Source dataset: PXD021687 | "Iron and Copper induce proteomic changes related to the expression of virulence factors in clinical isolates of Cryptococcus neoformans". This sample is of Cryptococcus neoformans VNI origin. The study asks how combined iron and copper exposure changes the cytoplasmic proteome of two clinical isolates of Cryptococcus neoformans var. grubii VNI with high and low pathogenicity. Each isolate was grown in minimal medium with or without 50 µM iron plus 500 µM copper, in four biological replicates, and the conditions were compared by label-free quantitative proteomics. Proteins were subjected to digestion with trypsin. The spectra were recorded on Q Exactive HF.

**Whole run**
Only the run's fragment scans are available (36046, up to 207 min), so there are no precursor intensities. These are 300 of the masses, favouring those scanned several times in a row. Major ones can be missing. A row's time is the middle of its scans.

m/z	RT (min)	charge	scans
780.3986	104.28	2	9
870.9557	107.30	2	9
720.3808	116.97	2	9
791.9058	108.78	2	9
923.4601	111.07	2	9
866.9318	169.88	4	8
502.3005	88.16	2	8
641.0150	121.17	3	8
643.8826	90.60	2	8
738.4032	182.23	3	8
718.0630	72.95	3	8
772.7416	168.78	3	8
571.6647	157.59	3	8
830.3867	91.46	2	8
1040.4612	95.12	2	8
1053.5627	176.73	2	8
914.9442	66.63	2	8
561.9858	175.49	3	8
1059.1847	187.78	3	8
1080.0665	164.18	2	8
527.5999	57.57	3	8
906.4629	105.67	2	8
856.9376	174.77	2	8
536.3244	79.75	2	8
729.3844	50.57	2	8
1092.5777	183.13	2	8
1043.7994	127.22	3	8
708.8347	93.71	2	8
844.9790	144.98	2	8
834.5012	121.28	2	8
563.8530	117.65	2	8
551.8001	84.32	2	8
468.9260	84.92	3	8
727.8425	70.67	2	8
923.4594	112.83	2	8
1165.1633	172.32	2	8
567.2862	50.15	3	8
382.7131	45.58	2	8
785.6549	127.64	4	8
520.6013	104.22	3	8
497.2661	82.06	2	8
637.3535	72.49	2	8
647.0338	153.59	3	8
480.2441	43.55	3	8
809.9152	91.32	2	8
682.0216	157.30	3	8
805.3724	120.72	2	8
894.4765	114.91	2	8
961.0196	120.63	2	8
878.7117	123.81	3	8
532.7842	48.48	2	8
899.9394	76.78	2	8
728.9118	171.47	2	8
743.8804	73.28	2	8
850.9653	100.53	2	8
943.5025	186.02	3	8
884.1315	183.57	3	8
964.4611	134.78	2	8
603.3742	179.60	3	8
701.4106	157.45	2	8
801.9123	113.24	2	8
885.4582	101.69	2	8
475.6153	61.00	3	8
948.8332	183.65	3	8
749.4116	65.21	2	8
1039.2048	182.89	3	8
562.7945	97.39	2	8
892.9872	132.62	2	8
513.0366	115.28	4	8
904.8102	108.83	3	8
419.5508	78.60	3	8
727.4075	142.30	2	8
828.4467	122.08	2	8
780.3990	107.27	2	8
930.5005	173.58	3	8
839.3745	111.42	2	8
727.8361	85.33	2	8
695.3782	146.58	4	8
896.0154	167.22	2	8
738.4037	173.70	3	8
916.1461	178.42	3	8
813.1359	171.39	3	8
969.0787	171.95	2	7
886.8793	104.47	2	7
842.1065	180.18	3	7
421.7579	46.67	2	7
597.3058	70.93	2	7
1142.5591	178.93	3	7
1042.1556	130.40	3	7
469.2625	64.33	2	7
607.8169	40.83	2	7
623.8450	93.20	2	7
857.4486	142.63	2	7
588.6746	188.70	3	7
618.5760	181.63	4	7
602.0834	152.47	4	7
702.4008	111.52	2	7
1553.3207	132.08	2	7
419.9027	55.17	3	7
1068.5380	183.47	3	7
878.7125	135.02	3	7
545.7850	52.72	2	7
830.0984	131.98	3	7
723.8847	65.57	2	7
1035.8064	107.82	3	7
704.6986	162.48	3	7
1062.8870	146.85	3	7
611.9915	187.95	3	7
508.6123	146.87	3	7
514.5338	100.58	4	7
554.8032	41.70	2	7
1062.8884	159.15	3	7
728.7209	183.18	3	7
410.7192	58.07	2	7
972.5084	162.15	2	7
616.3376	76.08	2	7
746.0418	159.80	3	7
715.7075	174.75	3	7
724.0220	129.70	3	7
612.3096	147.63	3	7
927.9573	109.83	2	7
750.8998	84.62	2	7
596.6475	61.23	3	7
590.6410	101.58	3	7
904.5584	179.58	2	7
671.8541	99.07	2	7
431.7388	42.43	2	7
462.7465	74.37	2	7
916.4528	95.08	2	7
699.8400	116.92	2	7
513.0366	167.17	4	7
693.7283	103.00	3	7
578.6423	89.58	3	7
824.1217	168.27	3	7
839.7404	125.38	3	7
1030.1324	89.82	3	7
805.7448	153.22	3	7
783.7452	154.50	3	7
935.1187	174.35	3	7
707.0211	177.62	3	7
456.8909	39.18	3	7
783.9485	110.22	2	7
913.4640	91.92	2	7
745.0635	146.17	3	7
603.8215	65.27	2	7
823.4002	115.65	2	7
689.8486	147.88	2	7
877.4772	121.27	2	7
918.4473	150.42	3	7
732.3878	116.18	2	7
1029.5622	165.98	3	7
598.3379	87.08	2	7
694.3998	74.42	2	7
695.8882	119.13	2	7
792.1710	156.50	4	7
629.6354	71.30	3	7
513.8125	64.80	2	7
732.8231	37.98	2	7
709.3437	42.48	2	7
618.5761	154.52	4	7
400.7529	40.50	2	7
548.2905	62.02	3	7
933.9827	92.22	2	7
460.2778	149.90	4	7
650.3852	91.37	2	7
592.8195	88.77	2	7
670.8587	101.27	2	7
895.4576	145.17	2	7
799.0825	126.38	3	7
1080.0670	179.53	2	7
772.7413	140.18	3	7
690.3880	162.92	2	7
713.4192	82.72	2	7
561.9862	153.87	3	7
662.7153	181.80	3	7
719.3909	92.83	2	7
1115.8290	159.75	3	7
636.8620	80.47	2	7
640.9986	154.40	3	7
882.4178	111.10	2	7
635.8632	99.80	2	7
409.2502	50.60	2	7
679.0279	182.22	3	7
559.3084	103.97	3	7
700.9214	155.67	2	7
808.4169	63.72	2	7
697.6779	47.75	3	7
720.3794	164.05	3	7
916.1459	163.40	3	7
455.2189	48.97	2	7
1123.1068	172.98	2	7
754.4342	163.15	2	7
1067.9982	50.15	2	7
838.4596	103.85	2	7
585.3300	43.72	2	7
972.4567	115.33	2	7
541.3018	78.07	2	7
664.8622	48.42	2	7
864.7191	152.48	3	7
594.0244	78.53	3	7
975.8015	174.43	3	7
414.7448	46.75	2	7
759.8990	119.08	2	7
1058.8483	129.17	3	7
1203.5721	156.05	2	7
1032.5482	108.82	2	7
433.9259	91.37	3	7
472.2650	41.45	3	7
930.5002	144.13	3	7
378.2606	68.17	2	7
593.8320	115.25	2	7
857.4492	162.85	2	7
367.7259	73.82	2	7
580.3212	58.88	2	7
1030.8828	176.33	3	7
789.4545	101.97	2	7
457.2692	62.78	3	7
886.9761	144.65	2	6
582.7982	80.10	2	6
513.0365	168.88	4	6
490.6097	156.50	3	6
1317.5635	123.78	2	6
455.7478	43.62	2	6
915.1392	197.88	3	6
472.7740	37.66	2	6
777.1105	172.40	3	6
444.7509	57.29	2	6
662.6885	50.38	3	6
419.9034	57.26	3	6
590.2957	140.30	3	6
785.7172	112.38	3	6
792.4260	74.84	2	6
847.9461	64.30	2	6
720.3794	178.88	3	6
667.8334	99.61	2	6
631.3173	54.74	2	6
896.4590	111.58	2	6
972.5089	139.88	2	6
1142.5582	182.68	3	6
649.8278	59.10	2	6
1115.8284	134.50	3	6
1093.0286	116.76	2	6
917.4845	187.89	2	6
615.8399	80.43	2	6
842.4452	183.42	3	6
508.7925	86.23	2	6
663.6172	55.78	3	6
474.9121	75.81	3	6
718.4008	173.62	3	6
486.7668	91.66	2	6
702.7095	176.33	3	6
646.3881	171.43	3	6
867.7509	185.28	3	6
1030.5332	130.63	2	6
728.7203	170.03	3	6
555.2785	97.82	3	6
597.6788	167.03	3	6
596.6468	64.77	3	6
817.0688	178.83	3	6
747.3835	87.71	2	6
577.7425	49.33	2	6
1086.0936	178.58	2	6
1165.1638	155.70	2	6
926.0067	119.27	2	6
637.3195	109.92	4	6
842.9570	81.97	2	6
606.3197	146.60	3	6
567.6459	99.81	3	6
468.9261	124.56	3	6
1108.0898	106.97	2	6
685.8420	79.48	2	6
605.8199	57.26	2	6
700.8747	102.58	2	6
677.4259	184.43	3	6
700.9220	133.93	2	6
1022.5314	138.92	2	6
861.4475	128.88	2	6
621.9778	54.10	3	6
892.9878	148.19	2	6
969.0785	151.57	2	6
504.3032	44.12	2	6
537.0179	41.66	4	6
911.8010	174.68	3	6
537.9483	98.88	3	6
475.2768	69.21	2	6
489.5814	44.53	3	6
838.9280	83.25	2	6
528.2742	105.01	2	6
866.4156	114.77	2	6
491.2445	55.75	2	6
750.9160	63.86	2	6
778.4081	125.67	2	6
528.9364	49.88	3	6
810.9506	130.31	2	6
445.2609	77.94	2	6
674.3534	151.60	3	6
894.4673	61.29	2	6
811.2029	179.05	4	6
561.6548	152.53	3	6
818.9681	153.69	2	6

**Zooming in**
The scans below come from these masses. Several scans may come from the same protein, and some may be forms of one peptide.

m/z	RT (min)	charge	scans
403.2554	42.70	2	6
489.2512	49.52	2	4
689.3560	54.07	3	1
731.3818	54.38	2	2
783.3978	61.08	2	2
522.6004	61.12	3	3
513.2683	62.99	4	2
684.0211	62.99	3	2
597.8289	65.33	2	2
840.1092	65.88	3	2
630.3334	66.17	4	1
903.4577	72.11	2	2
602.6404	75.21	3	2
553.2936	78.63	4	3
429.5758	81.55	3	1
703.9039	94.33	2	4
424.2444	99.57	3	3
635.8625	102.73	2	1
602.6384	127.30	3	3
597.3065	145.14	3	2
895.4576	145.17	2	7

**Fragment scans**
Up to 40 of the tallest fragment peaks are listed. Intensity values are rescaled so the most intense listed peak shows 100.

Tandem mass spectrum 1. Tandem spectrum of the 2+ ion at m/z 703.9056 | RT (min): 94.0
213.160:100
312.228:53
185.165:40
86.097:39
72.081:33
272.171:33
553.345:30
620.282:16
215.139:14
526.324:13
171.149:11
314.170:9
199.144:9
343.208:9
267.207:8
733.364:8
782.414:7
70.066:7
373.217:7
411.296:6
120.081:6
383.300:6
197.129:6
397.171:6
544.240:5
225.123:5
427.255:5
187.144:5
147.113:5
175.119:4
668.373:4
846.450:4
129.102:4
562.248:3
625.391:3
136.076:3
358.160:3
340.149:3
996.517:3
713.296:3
Peak assignments:
ion	m/z
imm(P)	70.066
imm(V)	72.081
imm(L/I)	86.097
VV-CO internal	171.149
y1	175.119
a2	185.165
VV internal	199.144
b2	213.160
y2	272.171
b3	312.228
VVD internal	314.170
y3	343.208
a4	383.300
b4	411.296
LVVD internal	427.255
b5	526.324
y5	553.345
b6	625.391
y6	668.373
y7	782.414
y9	996.517
Putative peptide: VLVVDVNDPLAPR
Est. probability: 99%
Protein: Inorganic pyrophosphatase (CNAG_02545, J9VM09)

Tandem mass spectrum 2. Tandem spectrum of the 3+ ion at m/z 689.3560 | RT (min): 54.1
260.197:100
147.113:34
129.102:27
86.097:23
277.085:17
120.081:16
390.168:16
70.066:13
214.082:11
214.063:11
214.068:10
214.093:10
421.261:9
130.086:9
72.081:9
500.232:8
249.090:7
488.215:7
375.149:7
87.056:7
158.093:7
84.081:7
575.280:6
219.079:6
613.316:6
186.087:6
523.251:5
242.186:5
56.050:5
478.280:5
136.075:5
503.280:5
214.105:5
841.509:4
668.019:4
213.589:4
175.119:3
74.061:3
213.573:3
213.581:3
Peak assignments:
ion	m/z
imm(P)	70.066
y1^2	74.061
imm(K-NH3)	84.081
imm(L/I)	86.097
imm(N)	87.056
imm(F)	120.081
y1-H2O	129.102
y1-NH3	130.086
y1	147.113
y2-H2O	242.186
a2	249.090
y2	260.197
b2	277.085
b3	390.168
y7^2	421.261
y8^2	478.280
y4	503.280
precursor-CH4SO^3	668.019
y7	841.509
Putative peptide: M(+15.99)EISKEETFNPIKQDIK
Est. probability: 90%
Protein: Inorganic pyrophosphatase (CNAG_02545, J9VM09)

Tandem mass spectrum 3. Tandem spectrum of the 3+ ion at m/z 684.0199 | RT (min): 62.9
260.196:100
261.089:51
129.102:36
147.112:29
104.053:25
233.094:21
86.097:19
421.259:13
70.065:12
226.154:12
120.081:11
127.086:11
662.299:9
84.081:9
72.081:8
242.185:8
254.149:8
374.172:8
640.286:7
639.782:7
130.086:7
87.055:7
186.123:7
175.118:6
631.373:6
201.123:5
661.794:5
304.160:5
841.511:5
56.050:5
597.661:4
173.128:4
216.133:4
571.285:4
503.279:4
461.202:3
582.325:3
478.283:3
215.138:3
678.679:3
Compared with scan 2, the neutral mass is about 16.01 Da lighter. Recurring here: that scan's y1, y2, y4, y7, y7^2 and y8^2.
Peak assignments:
ion	m/z
imm(P)	70.065
imm(K-NH3)	84.081
imm(L/I)	86.097
imm(N)	87.055
imm(M)	104.053
imm(F)	120.081
y1-H2O	129.102
y1-NH3	130.086
y1	147.112
IS-CO internal	173.128
IS internal	201.123
SK internal	216.133
a2	233.094
y2-H2O	242.185
y2	260.196
b2	261.089
b3	374.172
y7^2	421.259
b4	461.202
y8^2	478.283
y4	503.279
b5-H2O	571.285
PIKQD internal	582.325
y5	631.373
y7	841.511
Putative peptide: MEISKEETFNPIKQDIK
Est. probability: 99%
Protein: Inorganic pyrophosphatase (CNAG_02545, J9VM09)

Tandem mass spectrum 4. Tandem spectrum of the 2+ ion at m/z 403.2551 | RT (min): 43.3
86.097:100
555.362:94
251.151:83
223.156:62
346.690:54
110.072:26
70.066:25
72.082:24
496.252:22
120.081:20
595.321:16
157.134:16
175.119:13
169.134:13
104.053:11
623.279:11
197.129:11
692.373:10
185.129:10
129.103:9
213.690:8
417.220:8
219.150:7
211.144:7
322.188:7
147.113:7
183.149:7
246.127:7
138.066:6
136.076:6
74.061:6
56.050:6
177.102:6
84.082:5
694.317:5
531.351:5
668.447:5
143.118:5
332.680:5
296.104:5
Peak assignments:
ion	m/z
imm(P)	70.066
imm(L/I)	86.097
imm(H)	110.072
y1	175.119
LP-CO internal	183.149
LP internal	211.144
a2	223.156
b2	251.151
y5	555.362
y6	668.447
Putative peptide: HLPGLIR
Est. probability: 95%
Protein: Inorganic pyrophosphatase (CNAG_02545, J9VM09)

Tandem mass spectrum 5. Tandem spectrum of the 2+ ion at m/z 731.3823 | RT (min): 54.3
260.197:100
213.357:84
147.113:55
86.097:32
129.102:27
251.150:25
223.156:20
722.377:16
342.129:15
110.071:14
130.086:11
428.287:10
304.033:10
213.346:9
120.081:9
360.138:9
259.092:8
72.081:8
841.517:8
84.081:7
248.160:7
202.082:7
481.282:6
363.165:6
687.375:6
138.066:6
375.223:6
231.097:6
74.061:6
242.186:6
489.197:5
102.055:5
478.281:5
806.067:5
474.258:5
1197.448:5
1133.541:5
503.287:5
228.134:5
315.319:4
Compared with scan 3, the neutral mass is about 588.29 Da lighter. Shared peaks include scan 3's y1, y2, y4, y7 and y8^2.
Peak assignments:
ion	m/z
imm(T)	74.061
imm(K-NH3)	84.081
imm(L/I)	86.097
a1	102.055
imm(F)	120.081
y1-H2O	129.102
y1-NH3	130.086
y1	147.113
a2	231.097
y2-H2O	242.186
b2	259.092
y2	260.197
b3-H2O	342.129
b3	360.138
TFN internal	363.165
y3	375.223
y8^2	478.281
b4-H2O	489.197
y4	503.287
precursor-H2O^2	722.377
y7	841.517
Putative peptide: EETFNPIKQDIK
Est. probability: 99%
Protein: Inorganic pyrophosphatase (CNAG_02545, J9VM09)

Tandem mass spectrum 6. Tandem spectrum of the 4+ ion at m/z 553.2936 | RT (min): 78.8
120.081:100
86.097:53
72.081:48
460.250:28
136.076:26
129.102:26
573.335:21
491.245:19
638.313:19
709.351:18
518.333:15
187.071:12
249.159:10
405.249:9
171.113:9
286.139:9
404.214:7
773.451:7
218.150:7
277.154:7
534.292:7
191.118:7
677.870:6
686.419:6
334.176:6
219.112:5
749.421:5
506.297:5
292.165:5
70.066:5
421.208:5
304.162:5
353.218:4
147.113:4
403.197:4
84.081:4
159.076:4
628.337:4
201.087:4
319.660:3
Peak assignments:
ion	m/z
imm(P)	70.066
imm(V)	72.081
imm(K-NH3)	84.081
imm(L/I)	86.097
imm(F)	120.081
y1-H2O	129.102
imm(Y)	136.076
y1	147.113
GE-CO internal	159.076
GE internal	187.071
FA-CO internal	191.118
EA internal	201.087
y2	218.150
FA internal	219.112
a2	249.159
b2	277.154
YK internal	292.165
y6^2	319.660
y4	404.214
b3	405.249
y5	491.245
b4	518.333
b11^2	628.337
y6	638.313
b12^2	677.870
y7	709.351
Putative peptide: IYKIPDGKPENVFAFSGEAK
Est. probability: 99%
Protein: Inorganic pyrophosphatase (CNAG_02545, J9VM09)

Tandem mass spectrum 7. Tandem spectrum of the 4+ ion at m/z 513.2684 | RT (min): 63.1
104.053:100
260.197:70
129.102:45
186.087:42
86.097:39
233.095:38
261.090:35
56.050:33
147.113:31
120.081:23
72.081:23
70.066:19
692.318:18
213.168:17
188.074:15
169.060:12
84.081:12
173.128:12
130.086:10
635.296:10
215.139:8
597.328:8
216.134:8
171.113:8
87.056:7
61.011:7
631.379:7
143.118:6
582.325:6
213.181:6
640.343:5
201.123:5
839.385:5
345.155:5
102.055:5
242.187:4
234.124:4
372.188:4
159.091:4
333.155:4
The same neutral mass as scan 3, at another charge and at about the same time. Shared peaks include that scan's b2, y1, y2 and y5.
Peak assignments:
ion	m/z
imm(P)	70.066
imm(K-NH3)	84.081
imm(L/I)	86.097
imm(N)	87.056
imm(E)	102.055
imm(M)	104.053
imm(F)	120.081
y1-H2O	129.102
y1-NH3	130.086
y1	147.113
IS-CO internal	173.128
IS internal	201.123
SK internal	216.134
a2	233.095
y2-H2O	242.187
y2	260.197
b2	261.090
KQD internal	372.188
PIKQD internal	582.325
y15^3	597.328
y5	631.379
y16^3	640.343
Putative peptide: MEISKEETFNPIKQDIK
Est. probability: 90%
Protein: Inorganic pyrophosphatase (CNAG_02545, J9VM09)

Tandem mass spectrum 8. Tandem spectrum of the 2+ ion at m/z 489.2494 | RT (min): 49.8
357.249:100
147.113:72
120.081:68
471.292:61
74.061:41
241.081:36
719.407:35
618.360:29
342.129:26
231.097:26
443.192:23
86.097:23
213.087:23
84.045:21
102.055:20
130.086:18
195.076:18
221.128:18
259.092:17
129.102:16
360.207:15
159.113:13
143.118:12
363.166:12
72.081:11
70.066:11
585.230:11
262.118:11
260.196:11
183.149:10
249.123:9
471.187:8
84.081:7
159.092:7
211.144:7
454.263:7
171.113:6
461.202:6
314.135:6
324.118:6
Against scan 5, the neutral mass is about 484.27 Da lighter. Recurring here: that scan's b2, y1 and y2. Moved by the same mass: that scan's y7 to 357.249 (y3 here).
Peak assignments:
ion	m/z
imm(P)	70.066
imm(T)	74.061
imm(E-H2O)	84.045
imm(K-NH3)	84.081
imm(L/I)	86.097
a1	102.055
imm(F)	120.081
y1-H2O	129.102
y1-NH3	130.086
y1	147.113
PI-CO internal	183.149
PI internal	211.144
TF-CO internal	221.128
a2	231.097
b2-H2O	241.081
TF internal	249.123
b2	259.092
y2	260.196
FN internal	262.118
b3-H2O	342.129
y3	357.249
y6^2	360.207
TFN internal	363.166
y4-NH3	454.263
y4	471.292
y5	618.360
y6	719.407
Putative peptide: EETFNPIK
Est. probability: 99%
Protein: Inorganic pyrophosphatase (CNAG_02545, J9VM09)

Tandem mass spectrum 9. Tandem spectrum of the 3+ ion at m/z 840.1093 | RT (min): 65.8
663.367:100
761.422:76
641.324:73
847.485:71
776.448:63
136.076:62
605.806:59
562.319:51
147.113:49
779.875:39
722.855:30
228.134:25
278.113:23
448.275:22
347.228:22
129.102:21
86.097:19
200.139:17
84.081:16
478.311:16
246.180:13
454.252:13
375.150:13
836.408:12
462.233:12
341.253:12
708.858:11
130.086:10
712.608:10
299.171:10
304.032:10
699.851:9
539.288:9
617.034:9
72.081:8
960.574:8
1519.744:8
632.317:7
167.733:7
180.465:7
Peak assignments:
ion	m/z
imm(V)	72.081
imm(K-NH3)	84.081
imm(L/I)	86.097
y1-H2O	129.102
y1-NH3	130.086
imm(Y)	136.076
y1	147.113
NL-CO internal	200.139
NL internal	228.134
y2	246.180
YN internal	278.113
NLA internal	299.171
b3	341.253
y3	347.228
ASTD internal	375.150
y4	448.275
b9^2	454.252
AYNL internal	462.233
b4	478.311
b11-H2O^2	539.288
y5	562.319
b12^2	605.806
b13-H2O^2	632.317
b13^2	641.324
y6	663.367
b14^2	722.855
y7	776.448
b15^2	779.875
y8	847.485
y9	960.574
Putative peptide: KLVHGETAASTDAYNLAITNTTVK
Est. probability: 99%
Protein: Inorganic pyrophosphatase (CNAG_02545, J9VM09)

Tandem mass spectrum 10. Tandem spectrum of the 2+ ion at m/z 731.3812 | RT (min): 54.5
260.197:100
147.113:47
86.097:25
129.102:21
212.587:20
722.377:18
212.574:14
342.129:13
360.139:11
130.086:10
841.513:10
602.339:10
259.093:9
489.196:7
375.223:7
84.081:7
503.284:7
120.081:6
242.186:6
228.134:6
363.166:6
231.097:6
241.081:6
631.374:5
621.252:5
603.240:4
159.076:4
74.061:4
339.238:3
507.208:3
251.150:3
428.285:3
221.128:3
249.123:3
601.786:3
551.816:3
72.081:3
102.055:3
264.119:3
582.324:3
Same precursor as scan 5 and at about the same time. Shared peaks include scan 5's b2, b3, y1, y2, y3, y4 and y7.
Peak assignments:
ion	m/z
imm(T)	74.061
imm(K-NH3)	84.081
imm(L/I)	86.097
a1	102.055
imm(F)	120.081
y1-H2O	129.102
y1-NH3	130.086
y1	147.113
TF-CO internal	221.128
a2	231.097
b2-H2O	241.081
y2-H2O	242.186
TF internal	249.123
b2	259.093
y2	260.197
PIK internal	339.238
b3-H2O	342.129
b3	360.139
TFN internal	363.166
y3	375.223
b4-H2O	489.196
y4	503.284
b4	507.208
y9^2	551.816
PIKQD internal	582.324
b10^2	601.786
y10^2	602.339
b5-H2O	603.240
b5	621.252
y5	631.374
precursor-H2O^2	722.377
y7	841.513
Putative peptide: EETFNPIKQDIK
Est. probability: 99%
Protein: Inorganic pyrophosphatase (CNAG_02545, J9VM09)

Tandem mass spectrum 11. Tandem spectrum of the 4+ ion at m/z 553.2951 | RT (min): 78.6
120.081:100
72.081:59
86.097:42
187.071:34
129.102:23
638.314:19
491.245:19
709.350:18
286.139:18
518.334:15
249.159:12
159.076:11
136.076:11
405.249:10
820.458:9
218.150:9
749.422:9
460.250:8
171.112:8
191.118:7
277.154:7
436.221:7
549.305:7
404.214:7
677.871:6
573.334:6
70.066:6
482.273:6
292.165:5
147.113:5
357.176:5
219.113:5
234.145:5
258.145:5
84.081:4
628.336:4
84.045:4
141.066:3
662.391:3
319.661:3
Same precursor as scan 6 and at about the same time. Shared peaks include scan 6's b12^2, y1, y2, y4, y5, y6, y6^2 and y7.
Peak assignments:
ion	m/z
imm(P)	70.066
imm(V)	72.081
imm(E-H2O)	84.045
imm(K-NH3)	84.081
imm(L/I)	86.097
imm(F)	120.081
y1-H2O	129.102
imm(Y)	136.076
y1	147.113
GE-CO internal	159.076
GE internal	187.071
FA-CO internal	191.118
y2	218.150
FA internal	219.113
a2	249.159
b2	277.154
YK internal	292.165
y6^2	319.661
y4	404.214
b3	405.249
y5	491.245
b4	518.334
b11^2	628.336
y6	638.314
b12^2	677.871
y7	709.350
Putative peptide: IYKIPDGKPENVFAFSGEAK
Est. probability: 99%
Protein: Inorganic pyrophosphatase (CNAG_02545, J9VM09)

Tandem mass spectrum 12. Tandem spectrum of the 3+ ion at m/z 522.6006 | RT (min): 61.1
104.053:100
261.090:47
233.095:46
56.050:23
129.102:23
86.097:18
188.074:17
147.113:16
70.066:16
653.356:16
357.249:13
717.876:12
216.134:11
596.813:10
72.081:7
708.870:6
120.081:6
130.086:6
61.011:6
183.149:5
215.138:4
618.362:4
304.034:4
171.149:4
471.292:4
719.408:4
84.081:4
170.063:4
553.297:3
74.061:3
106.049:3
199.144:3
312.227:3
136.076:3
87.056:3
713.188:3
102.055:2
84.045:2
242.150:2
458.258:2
Against scan 3, the neutral mass is about 484.26 Da lighter. Recurring here: scan 3's b2 and y1. Shifted by that mass: scan 3's y7 to 357.249 (y3 here).
Peak assignments:
ion	m/z
imm(P)	70.066
y1^2	74.061
imm(E-H2O)	84.045
imm(K-NH3)	84.081
imm(L/I)	86.097
imm(N)	87.056
imm(E)	102.055
imm(M)	104.053
imm(F)	120.081
y1-H2O	129.102
y1-NH3	130.086
y1	147.113
SK internal	216.134
a2	233.095
b2	261.090
y3	357.249
EISK internal	458.258
y4	471.292
y9^2	553.297
y10^2	596.813
y5	618.362
y11^2	653.356
y12-H2O^2	708.870
y12^2	717.876
y6	719.408
Putative peptide: MEISKEETFNPIK
Est. probability: 99%
Protein: Inorganic pyrophosphatase (CNAG_02545, J9VM09)

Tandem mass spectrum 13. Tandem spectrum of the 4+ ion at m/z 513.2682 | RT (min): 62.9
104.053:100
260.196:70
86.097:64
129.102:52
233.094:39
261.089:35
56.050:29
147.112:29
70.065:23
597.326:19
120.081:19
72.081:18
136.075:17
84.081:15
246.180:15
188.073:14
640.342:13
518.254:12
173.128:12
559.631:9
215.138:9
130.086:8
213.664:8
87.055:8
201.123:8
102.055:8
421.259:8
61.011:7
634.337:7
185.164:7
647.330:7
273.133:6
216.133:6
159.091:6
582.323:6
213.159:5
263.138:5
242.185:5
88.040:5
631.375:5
The same precursor as scan 7 and at about the same time. Shared peaks include that scan's b2, y1, y2, y5, y15^3 and y16^3.
Peak assignments:
ion	m/z
imm(P)	70.065
imm(K-NH3)	84.081
imm(L/I)	86.097
imm(N)	87.055
imm(D)	88.040
imm(E)	102.055
imm(M)	104.053
imm(F)	120.081
y1-H2O	129.102
y1-NH3	130.086
y1	147.112
IS-CO internal	173.128
IS internal	201.123
SK internal	216.133
a2	233.094
y2-H2O	242.185
y2	260.196
b2	261.089
y7^2	421.259
y14^3	559.631
PIKQD internal	582.323
y15^3	597.326
y5	631.375
y16^3	640.342
Putative peptide: MEISKEETFNPIKQDIK
Est. probability: 90%
Protein: Inorganic pyrophosphatase (CNAG_02545, J9VM09)

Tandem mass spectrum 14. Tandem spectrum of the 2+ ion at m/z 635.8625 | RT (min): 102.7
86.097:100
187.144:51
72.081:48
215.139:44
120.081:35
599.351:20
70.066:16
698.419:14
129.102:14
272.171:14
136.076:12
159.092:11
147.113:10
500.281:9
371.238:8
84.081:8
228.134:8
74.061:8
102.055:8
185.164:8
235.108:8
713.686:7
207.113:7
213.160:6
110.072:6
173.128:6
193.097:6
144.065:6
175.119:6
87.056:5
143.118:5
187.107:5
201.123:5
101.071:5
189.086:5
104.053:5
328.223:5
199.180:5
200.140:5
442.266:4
Peak assignments:
ion	m/z
imm(P)	70.066
imm(V)	72.081
a1	74.061
imm(L/I)	86.097
imm(N)	87.056
imm(E)	102.055
imm(M)	104.053
y1	175.119
a2	187.144
LN-CO internal	200.140
b2	215.139
LN internal	228.134
y2	272.171
b3	328.223
y3	371.238
b4	442.266
y4	500.281
y5	599.351
y6	698.419
Putative peptide: TILNMVVEVPR
Est. probability: 99%
Protein: Inorganic pyrophosphatase (CNAG_02545, J9VM09)

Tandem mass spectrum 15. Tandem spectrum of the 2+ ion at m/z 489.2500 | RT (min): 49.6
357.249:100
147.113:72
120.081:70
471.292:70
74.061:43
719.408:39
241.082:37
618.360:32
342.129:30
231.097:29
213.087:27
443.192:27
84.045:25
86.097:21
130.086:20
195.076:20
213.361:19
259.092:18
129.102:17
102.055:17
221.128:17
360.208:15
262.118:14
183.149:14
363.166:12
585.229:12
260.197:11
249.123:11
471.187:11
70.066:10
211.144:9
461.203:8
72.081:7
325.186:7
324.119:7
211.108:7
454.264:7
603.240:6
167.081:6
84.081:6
Same precursor as scan 8 and at about the same time. Recurring here: scan 8's b2, y1, y2, y3, y4, y5, y6 and y6^2.
Peak assignments:
ion	m/z
imm(P)	70.066
imm(T)	74.061
imm(E-H2O)	84.045
imm(K-NH3)	84.081
imm(L/I)	86.097
a1	102.055
imm(F)	120.081
y1-H2O	129.102
y1-NH3	130.086
y1	147.113
PI-CO internal	183.149
PI internal	211.144
TF-CO internal	221.128
a2	231.097
b2-H2O	241.082
TF internal	249.123
b2	259.092
y2	260.197
FN internal	262.118
NPI internal	325.186
b3-H2O	342.129
y3	357.249
y6^2	360.208
TFN internal	363.166
y4-NH3	454.264
y4	471.292
b5-H2O	603.240
y5	618.360
y6	719.408
Putative peptide: EETFNPIK
Est. probability: 99%
Protein: Inorganic pyrophosphatase (CNAG_02545, J9VM09)

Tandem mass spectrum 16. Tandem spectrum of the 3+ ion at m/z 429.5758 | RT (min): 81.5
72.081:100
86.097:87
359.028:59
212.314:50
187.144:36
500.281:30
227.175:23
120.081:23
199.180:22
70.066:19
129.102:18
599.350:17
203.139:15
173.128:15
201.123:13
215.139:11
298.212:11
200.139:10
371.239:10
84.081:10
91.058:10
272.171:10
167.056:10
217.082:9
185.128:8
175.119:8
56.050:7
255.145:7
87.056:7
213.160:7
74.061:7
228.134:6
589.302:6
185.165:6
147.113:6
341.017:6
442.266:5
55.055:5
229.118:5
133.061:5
Compared with scan 14, the neutral mass is about 16.00 Da heavier. Shared peaks include scan 14's b2, b4, y1, y2, y3, y4 and y5.
Peak assignments:
ion	m/z
imm(P)	70.066
imm(V)	72.081
a1	74.061
imm(L/I)	86.097
imm(N)	87.056
y1	175.119
a2	187.144
IL-CO internal	199.180
LN-CO internal	200.139
VE-CO internal	201.123
b2	215.139
IL internal	227.175
LN internal	228.134
VE internal	229.118
y2-NH3	255.145
y2	272.171
y3	371.239
b4	442.266
y4	500.281
b5	589.302
y5	599.350
Putative peptide: TILNM(+15.99)VVEVPR
Est. probability: 99%
Protein: Inorganic pyrophosphatase (CNAG_02545, J9VM09)

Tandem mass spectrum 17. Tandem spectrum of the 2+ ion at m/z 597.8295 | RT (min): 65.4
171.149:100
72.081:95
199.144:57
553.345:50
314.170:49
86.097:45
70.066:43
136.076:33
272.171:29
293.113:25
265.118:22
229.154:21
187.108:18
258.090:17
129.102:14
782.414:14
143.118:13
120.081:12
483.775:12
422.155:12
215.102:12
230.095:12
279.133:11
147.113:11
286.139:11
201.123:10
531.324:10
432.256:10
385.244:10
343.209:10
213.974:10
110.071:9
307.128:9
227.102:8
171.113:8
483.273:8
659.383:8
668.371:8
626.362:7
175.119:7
Compared with scan 1, this peptide measures about 212.15 Da lighter. The peaks in common include that scan's y1, y2, y3, y5, y6 and y7. Moved by the same mass: scan 1's b4 to 199.144 (b2 here), b5 to 314.170 (b3 here).
Peak assignments:
ion	m/z
imm(P)	70.066
imm(V)	72.081
imm(L/I)	86.097
a2	171.149
y1	175.119
VD-CO internal	187.108
b2	199.144
VD internal	215.102
y2	272.171
b3	314.170
y3	343.209
y5	553.345
y6	668.371
y7	782.414
Putative peptide: VVDVNDPLAPR
Est. probability: 99%
Protein: Inorganic pyrophosphatase (CNAG_02545, J9VM09)

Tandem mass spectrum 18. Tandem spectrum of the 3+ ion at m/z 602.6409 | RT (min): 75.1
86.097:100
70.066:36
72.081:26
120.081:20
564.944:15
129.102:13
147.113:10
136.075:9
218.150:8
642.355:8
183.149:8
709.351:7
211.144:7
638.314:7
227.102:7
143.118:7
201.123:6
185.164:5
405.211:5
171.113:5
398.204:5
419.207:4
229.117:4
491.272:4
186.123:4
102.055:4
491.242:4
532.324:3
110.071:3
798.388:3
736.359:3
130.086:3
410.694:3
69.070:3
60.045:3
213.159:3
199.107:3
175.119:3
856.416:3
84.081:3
Compared with scan 6, this peptide measures about 404.24 Da lighter. Shared peaks include scan 6's y1, y2, y5, y6 and y7.
Peak assignments:
ion	m/z
imm(S)	60.045
imm(P)	70.066
imm(V)	72.081
imm(K-NH3)	84.081
imm(L/I)	86.097
imm(E)	102.055
imm(F)	120.081
y1-H2O	129.102
y1-NH3	130.086
y1	147.113
a2	183.149
GK internal	186.123
PE-CO internal	199.107
y2-NH3	201.123
b2	211.144
y2	218.150
PE internal	227.102
PDGK internal	398.204
y5	491.242
y16^3	564.944
y6	638.314
y7	709.351
y15^2	798.388
y8	856.416
Putative peptide: IPDGKPENVFAFSGEAK
Est. probability: 90%
Protein: Inorganic pyrophosphatase (CNAG_02545, J9VM09)

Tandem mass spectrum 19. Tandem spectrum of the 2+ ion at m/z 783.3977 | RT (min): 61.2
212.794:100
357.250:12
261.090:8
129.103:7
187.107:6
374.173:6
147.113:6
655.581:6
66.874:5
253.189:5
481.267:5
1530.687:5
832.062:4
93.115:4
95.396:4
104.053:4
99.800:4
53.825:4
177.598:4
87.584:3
Same neutral mass as scan 12, in a different charge state and at about the same time. Recurring here: that scan's b2, y1 and y3.
Peak assignments:
ion	m/z
imm(M)	104.053
y1-H2O	129.103
y1	147.113
b2	261.090
y3	357.250
b3	374.173
Putative peptide: MEISKEETFNPIK
Est. probability: 90%
Protein: Inorganic pyrophosphatase (CNAG_02545, J9VM09)

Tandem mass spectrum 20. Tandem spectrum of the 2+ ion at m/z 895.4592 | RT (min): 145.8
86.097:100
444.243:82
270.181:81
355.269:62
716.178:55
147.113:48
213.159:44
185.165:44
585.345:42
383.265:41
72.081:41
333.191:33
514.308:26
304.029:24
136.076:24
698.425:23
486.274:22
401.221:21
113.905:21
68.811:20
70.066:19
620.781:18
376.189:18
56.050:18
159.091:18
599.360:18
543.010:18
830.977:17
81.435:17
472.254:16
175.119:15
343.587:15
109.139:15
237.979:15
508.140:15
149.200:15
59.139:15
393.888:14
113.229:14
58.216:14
Peak assignments:
ion	m/z
imm(V)	72.081
imm(L/I)	86.097
y1	147.113
imm(W)	159.091
a2	185.165
b2	213.159
b3	270.181
y2	333.191
a4	355.269
b4	383.265
b5	514.308
b6	585.345
b7	698.425
Putative peptide: VLGIMALLDEGETDWK
Est. probability: 99%
Protein: Inorganic pyrophosphatase (CNAG_02545, J9VM09)

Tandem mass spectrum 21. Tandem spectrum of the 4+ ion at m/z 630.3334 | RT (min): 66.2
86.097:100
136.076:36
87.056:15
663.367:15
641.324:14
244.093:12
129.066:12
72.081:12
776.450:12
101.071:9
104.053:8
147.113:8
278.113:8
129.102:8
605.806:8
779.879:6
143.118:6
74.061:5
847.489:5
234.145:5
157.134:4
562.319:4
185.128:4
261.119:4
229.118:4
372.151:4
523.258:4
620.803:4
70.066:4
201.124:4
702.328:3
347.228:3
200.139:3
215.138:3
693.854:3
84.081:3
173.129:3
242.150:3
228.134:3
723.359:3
Same neutral mass as scan 9, in a different charge state and at about the same time. Recurring here: that scan's b13^2, b15^2, y1, y3, y5, y6, y7 and y8.
Peak assignments:
ion	m/z
imm(V)	72.081
y1^2	74.061
imm(K-NH3)	84.081
imm(L/I)	86.097
imm(N)	87.056
y1-H2O	129.102
imm(Y)	136.076
y1	147.113
LA-CO internal	157.134
TV-CO internal	173.129
LA internal	185.128
NL-CO internal	200.139
TV internal	201.124
IT internal	215.138
NL internal	228.134
YN internal	278.113
y3	347.228
y5	562.319
b12^2	605.806
b13^2	641.324
y6	663.367
y7	776.450
b15^2	779.879
y8	847.489
Putative peptide: KLVHGETAASTDAYNLAITNTTVK
Est. probability: 90%
Protein: Inorganic pyrophosphatase (CNAG_02545, J9VM09)

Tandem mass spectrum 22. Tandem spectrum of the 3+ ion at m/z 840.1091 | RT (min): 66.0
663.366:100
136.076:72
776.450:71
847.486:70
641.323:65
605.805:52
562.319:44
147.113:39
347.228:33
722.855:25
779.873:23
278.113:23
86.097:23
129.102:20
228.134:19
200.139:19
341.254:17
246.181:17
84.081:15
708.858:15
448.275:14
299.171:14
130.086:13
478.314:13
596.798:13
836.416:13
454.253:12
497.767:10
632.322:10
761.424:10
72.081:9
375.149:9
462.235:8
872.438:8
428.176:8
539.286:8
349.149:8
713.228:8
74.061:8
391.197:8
The same precursor as scan 9 and at about the same time. Shared peaks include scan 9's y1, y2, y3, y4, y5, y6, y7 and y8.
Peak assignments:
ion	m/z
imm(V)	72.081
y1^2	74.061
imm(K-NH3)	84.081
imm(L/I)	86.097
y1-H2O	129.102
y1-NH3	130.086
imm(Y)	136.076
y1	147.113
NL-CO internal	200.139
NL internal	228.134
y2	246.181
YN internal	278.113
NLA internal	299.171
b3	341.254
y3	347.228
AYN internal	349.149
ASTD internal	375.149
YNL internal	391.197
y4	448.275
b9^2	454.253
AYNL internal	462.235
b4	478.314
b10^2	497.767
b11-H2O^2	539.286
y5	562.319
b12-H2O^2	596.798
b12^2	605.805
b13-H2O^2	632.322
b13^2	641.323
y6	663.366
b14^2	722.855
y7	776.450
b15^2	779.873
b16^2	836.416
y8	847.486
Putative peptide: KLVHGETAASTDAYNLAITNTTVK
Est. probability: 99%
Protein: Inorganic pyrophosphatase (CNAG_02545, J9VM09)

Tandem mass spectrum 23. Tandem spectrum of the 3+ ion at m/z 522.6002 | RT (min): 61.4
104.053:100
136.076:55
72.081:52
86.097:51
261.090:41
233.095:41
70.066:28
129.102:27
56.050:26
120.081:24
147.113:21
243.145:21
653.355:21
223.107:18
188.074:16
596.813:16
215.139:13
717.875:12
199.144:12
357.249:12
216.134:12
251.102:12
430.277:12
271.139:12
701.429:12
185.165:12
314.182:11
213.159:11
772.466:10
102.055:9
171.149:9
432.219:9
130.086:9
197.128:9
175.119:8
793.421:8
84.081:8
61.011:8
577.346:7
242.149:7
The same precursor as scan 12 and at about the same time. Shared peaks include scan 12's b2, y1, y3, y10^2, y11^2 and y12^2.
Peak assignments:
ion	m/z
imm(P)	70.066
imm(K-NH3)	84.081
imm(L/I)	86.097
imm(E)	102.055
imm(M)	104.053
imm(F)	120.081
y1-H2O	129.102
y1-NH3	130.086
y1	147.113
SK internal	216.134
a2	233.095
b2	261.090
y3	357.249
y10^2	596.813
y11^2	653.355
y12^2	717.875
Putative peptide: MEISKEETFNPIK
Est. probability: 90%
Protein: Inorganic pyrophosphatase (CNAG_02545, J9VM09)

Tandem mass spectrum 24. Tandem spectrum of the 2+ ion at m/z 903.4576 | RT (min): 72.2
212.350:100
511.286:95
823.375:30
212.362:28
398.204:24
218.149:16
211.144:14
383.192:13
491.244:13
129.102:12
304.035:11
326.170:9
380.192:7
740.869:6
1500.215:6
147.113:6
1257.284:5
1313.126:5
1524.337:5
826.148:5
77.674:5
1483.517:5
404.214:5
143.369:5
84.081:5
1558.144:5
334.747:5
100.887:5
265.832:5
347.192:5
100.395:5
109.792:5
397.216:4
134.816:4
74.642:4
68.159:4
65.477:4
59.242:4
The same neutral mass as scan 18, in a different charge state, but 3 min earlier. The peaks in common include scan 18's b2, y1, y2 and y5.
Peak assignments:
ion	m/z
imm(K-NH3)	84.081
y1-H2O	129.102
y1	147.113
b2	211.144
y2	218.149
b3	326.170
y3	347.192
b4	383.192
PDGK internal	398.204
y4	404.214
y5	491.244
b5	511.286
y14^2	740.869
Putative peptide: IPDGKPENVFAFSGEAK
Est. probability: 99%
Protein: Inorganic pyrophosphatase (CNAG_02545, J9VM09)

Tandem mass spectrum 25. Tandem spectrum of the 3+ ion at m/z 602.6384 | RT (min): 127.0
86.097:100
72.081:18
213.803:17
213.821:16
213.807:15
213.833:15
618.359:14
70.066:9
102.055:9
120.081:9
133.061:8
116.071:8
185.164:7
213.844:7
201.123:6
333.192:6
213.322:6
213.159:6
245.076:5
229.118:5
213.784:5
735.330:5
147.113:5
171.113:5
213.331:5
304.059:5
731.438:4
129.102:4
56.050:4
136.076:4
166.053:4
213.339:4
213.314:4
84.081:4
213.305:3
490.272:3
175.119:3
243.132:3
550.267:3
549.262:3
Relative to scan 20, the neutral mass is about 15.99 Da heavier. Shared peaks include that scan's b2, y1 and y2.
Peak assignments:
ion	m/z
imm(V)	72.081
imm(K-NH3)	84.081
imm(L/I)	86.097
imm(E)	102.055
y1-H2O	129.102
y1	147.113
LG internal	171.113
a2	185.164
LD-CO internal	201.123
b2	213.159
LD internal	229.118
DE internal	245.076
y2	333.192
y4	549.262
y6	735.330
Putative peptide: VLGIM(+15.99)ALLDEGETDWK
Est. probability: 90%
Protein: Inorganic pyrophosphatase (CNAG_02545, J9VM09)

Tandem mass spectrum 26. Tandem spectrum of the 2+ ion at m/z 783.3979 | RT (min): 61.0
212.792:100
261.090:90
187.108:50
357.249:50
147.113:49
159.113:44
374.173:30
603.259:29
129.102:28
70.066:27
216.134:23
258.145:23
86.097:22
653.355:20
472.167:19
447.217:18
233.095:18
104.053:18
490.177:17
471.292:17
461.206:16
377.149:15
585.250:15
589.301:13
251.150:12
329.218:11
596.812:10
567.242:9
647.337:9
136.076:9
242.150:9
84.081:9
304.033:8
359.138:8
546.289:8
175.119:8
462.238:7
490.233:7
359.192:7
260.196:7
The same precursor as scan 19 and at about the same time. Shared peaks include scan 19's b2, b3, y1 and y3.
Peak assignments:
ion	m/z
imm(P)	70.066
imm(K-NH3)	84.081
imm(L/I)	86.097
imm(M)	104.053
y1-H2O	129.102
y1	147.113
SK internal	216.134
a2	233.095
KE internal	258.145
y2	260.196
b2	261.090
ISK internal	329.218
y3	357.249
b3	374.173
b4	461.206
y4	471.292
b5	589.301
y10^2	596.812
y11^2	653.355
Putative peptide: MEISKEETFNPIK
Est. probability: 99%
Protein: Inorganic pyrophosphatase (CNAG_02545, J9VM09)

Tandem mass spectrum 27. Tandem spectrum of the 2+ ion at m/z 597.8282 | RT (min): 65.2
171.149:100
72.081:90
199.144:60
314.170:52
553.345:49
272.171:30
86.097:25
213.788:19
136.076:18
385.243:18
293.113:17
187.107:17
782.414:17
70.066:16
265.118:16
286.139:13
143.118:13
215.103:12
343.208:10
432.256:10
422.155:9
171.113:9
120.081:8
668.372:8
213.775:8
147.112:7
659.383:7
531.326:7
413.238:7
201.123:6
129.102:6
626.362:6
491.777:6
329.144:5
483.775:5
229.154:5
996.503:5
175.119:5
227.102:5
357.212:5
Same precursor as scan 17 and at about the same time. Shared peaks include that scan's b2, b3, y1, y2, y3, y5, y6 and y7.
Peak assignments:
ion	m/z
imm(P)	70.066
imm(V)	72.081
imm(L/I)	86.097
a2	171.149
y1	175.119
VD-CO internal	187.107
b2	199.144
VD internal	215.103
y2	272.171
b3	314.170
DVN internal	329.144
y3	343.208
a4	385.243
b4	413.238
y5	553.345
y6	668.372
y7	782.414
y9	996.503
Putative peptide: VVDVNDPLAPR
Est. probability: 99%
Protein: Inorganic pyrophosphatase (CNAG_02545, J9VM09)

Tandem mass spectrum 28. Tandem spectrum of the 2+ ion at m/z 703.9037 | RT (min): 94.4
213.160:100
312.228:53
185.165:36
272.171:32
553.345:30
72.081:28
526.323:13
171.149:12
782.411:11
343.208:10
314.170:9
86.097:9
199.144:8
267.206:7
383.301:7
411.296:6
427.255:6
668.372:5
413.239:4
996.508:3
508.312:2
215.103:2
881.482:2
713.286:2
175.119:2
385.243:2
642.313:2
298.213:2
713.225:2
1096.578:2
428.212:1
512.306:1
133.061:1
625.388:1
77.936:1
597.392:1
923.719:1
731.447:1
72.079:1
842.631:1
The same precursor as scan 1 and at about the same time. Shared peaks include that scan's b6, y1, y2, y3, y5, y6, y7 and y9.
Peak assignments:
ion	m/z
imm(V)	72.081
imm(L/I)	86.097
VV-CO internal	171.149
y1	175.119
a2	185.165
VV internal	199.144
b2	213.160
VD internal	215.103
y2	272.171
b3	312.228
VVD internal	314.170
y3	343.208
a4	383.301
b4	411.296
VVDV internal	413.239
LVVD internal	427.255
VDVN internal	428.212
b5-H2O	508.312
b5	526.323
y5	553.345
a6	597.392
b6	625.388
y6	668.372
y7	782.411
y8	881.482
y9	996.508
Putative peptide: VLVVDVNDPLAPR
Est. probability: 99%
Protein: Inorganic pyrophosphatase (CNAG_02545, J9VM09)

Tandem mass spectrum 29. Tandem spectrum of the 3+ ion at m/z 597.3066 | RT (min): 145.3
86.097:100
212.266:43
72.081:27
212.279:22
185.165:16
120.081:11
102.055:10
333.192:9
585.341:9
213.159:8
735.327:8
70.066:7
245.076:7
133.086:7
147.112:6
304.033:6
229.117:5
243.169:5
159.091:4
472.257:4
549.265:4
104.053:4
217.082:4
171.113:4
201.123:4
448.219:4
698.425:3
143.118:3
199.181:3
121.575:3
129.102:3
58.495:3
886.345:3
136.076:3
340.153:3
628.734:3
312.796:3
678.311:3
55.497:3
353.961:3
Same neutral mass as scan 20, at another charge. The peaks in common include scan 20's b2, b6, b7, y1 and y2.
Peak assignments:
ion	m/z
imm(V)	72.081
imm(L/I)	86.097
imm(E)	102.055
imm(M)	104.053
y1-H2O	129.102
LG-CO internal	143.118
y1	147.112
imm(W)	159.091
LG internal	171.113
a2	185.165
LD-CO internal	201.123
b2	213.159
TD internal	217.082
LD internal	229.117
DE internal	245.076
y2	333.192
y3	448.219
y4	549.265
b6	585.341
y5	678.311
b7	698.425
y6	735.327
Putative peptide: VLGIMALLDEGETDWK
Est. probability: 99%
Protein: Inorganic pyrophosphatase (CNAG_02545, J9VM09)

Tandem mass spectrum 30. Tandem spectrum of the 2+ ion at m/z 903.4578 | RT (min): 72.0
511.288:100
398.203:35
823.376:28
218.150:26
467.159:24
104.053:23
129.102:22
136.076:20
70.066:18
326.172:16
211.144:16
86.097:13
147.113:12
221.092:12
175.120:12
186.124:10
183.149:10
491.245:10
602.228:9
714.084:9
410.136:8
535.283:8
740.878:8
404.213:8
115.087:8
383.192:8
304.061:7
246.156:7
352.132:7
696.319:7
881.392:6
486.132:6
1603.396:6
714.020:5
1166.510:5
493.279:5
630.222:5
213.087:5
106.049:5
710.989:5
The same neutral mass as scan 18, at another charge, but 3 min earlier. The peaks in common include scan 18's b2, y1, y2 and y5.
Peak assignments:
ion	m/z
imm(P)	70.066
imm(L/I)	86.097
y1-H2O	129.102
y1	147.113
a2	183.149
GK internal	186.124
b2	211.144
PD internal	213.087
y2	218.150
b3	326.172
b4	383.192
PDGK internal	398.203
y4	404.213
y5	491.245
b5-H2O	493.279
b5	511.288
y14^2	740.878
Putative peptide: IPDGKPENVFAFSGEAK
Est. probability: 99%
Protein: Inorganic pyrophosphatase (CNAG_02545, J9VM09)
Probably co-isolated: YGMDYMYNAC(+57.02)STTAR (2+, m/z 902.36): y1 175.120, b2 221.092, y2 246.156, b3 352.132, b4 467.159, y5 535.283, b5 630.222

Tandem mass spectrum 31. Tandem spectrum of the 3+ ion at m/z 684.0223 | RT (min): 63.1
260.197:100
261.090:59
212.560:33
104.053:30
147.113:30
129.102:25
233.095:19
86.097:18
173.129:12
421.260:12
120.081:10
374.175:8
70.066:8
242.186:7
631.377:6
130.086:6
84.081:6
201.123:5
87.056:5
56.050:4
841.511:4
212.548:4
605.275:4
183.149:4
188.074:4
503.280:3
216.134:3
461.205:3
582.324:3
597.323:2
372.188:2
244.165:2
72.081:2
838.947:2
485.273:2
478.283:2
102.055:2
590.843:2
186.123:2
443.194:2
The same neutral mass as scan 7, in a different charge state and at about the same time. Recurring here: that scan's b2, y1, y2, y5 and y15^3.
Peak assignments:
ion	m/z
imm(P)	70.066
imm(K-NH3)	84.081
imm(L/I)	86.097
imm(N)	87.056
imm(E)	102.055
imm(M)	104.053
imm(F)	120.081
y1-H2O	129.102
y1-NH3	130.086
y1	147.113
IS-CO internal	173.129
IS internal	201.123
SK internal	216.134
a2	233.095
y2-H2O	242.186
y2	260.197
b2	261.090
KQD internal	372.188
b3	374.175
y7^2	421.260
b4-H2O	443.194
b4	461.205
y8^2	478.283
y4-H2O	485.273
y4	503.280
PIKQD internal	582.324
y15^3	597.323
b10^2	605.275
y5	631.377
y14^2	838.947
y7	841.511
Putative peptide: MEISKEETFNPIKQDIK
Est. probability: 99%
Protein: Inorganic pyrophosphatase (CNAG_02545, J9VM09)

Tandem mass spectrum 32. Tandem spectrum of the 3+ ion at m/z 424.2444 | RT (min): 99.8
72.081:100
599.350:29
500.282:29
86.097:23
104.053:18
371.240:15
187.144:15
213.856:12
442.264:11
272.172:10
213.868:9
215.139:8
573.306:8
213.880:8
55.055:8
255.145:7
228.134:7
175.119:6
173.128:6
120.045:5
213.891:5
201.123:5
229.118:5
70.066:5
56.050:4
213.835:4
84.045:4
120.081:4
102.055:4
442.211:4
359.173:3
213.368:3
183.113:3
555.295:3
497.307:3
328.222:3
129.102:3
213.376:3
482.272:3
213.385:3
The same neutral mass as scan 14, in a different charge state, but 3 min earlier. The peaks in common include scan 14's b2, b3, b4, y1, y2, y3, y4 and y5.
Peak assignments:
ion	m/z
imm(P)	70.066
imm(V)	72.081
imm(E-H2O)	84.045
imm(L/I)	86.097
imm(E)	102.055
imm(M)	104.053
y1	175.119
a2	187.144
VE-CO internal	201.123
b2	215.139
LN internal	228.134
VE internal	229.118
y2-NH3	255.145
y2	272.172
b3	328.222
LNM internal	359.173
y3	371.240
b4	442.264
y4-H2O	482.272
y4	500.282
b5-H2O	555.295
b5	573.306
y5	599.350
Putative peptide: TILNMVVEVPR
Est. probability: 99%
Protein: Inorganic pyrophosphatase (CNAG_02545, J9VM09)

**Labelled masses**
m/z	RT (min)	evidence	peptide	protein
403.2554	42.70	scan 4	HLPGLIR	Inorganic pyrophosphatase (J9VM09)
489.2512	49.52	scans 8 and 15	EETFNPIK	Inorganic pyrophosphatase (J9VM09)
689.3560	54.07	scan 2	M(+15.99)EISKEETFNPIKQDIK	Inorganic pyrophosphatase (J9VM09)
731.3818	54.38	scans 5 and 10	EETFNPIKQDIK	Inorganic pyrophosphatase (J9VM09)
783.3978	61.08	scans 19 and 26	MEISKEETFNPIK	Inorganic pyrophosphatase (J9VM09)
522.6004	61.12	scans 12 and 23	MEISKEETFNPIK	Inorganic pyrophosphatase (J9VM09)
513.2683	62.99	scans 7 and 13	MEISKEETFNPIKQDIK	Inorganic pyrophosphatase (J9VM09)
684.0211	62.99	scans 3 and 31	MEISKEETFNPIKQDIK	Inorganic pyrophosphatase (J9VM09)
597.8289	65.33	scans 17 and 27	VVDVNDPLAPR	Inorganic pyrophosphatase (J9VM09)
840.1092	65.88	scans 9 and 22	KLVHGETAASTDAYNLAITNTTVK	Inorganic pyrophosphatase (J9VM09)
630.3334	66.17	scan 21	KLVHGETAASTDAYNLAITNTTVK	Inorganic pyrophosphatase (J9VM09)
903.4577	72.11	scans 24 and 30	IPDGKPENVFAFSGEAK	Inorganic pyrophosphatase (J9VM09)
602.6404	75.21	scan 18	IPDGKPENVFAFSGEAK	Inorganic pyrophosphatase (J9VM09)
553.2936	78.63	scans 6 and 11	IYKIPDGKPENVFAFSGEAK	Inorganic pyrophosphatase (J9VM09)
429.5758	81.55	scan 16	TILNM(+15.99)VVEVPR	Inorganic pyrophosphatase (J9VM09)
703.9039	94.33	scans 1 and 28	VLVVDVNDPLAPR	Inorganic pyrophosphatase (J9VM09)
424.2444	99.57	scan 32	TILNMVVEVPR	Inorganic pyrophosphatase (J9VM09)
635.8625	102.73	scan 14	TILNMVVEVPR	Inorganic pyrophosphatase (J9VM09)
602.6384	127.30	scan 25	VLGIM(+15.99)ALLDEGETDWK	Inorganic pyrophosphatase (J9VM09)
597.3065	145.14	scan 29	VLGIMALLDEGETDWK	Inorganic pyrophosphatase (J9VM09)
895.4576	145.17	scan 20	VLGIMALLDEGETDWK	Inorganic pyrophosphatase (J9VM09)

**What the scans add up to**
- Scans 1, 2, 3, 4, 5, 6, 7, 8, 9, 10, 11, 12, 13, 14, 15, 16, 17, 18, 19, 20, 21, 22, 23, 24, 25, 26, 27, 28, 29, 30, 31 and 32: 12 peptides of Inorganic pyrophosphatase (CNAG_02545, J9VM09). These scans cover residues 64-74, 80-96, 162-190, 200-206, 214-233 and 251-274 of its 316 residues.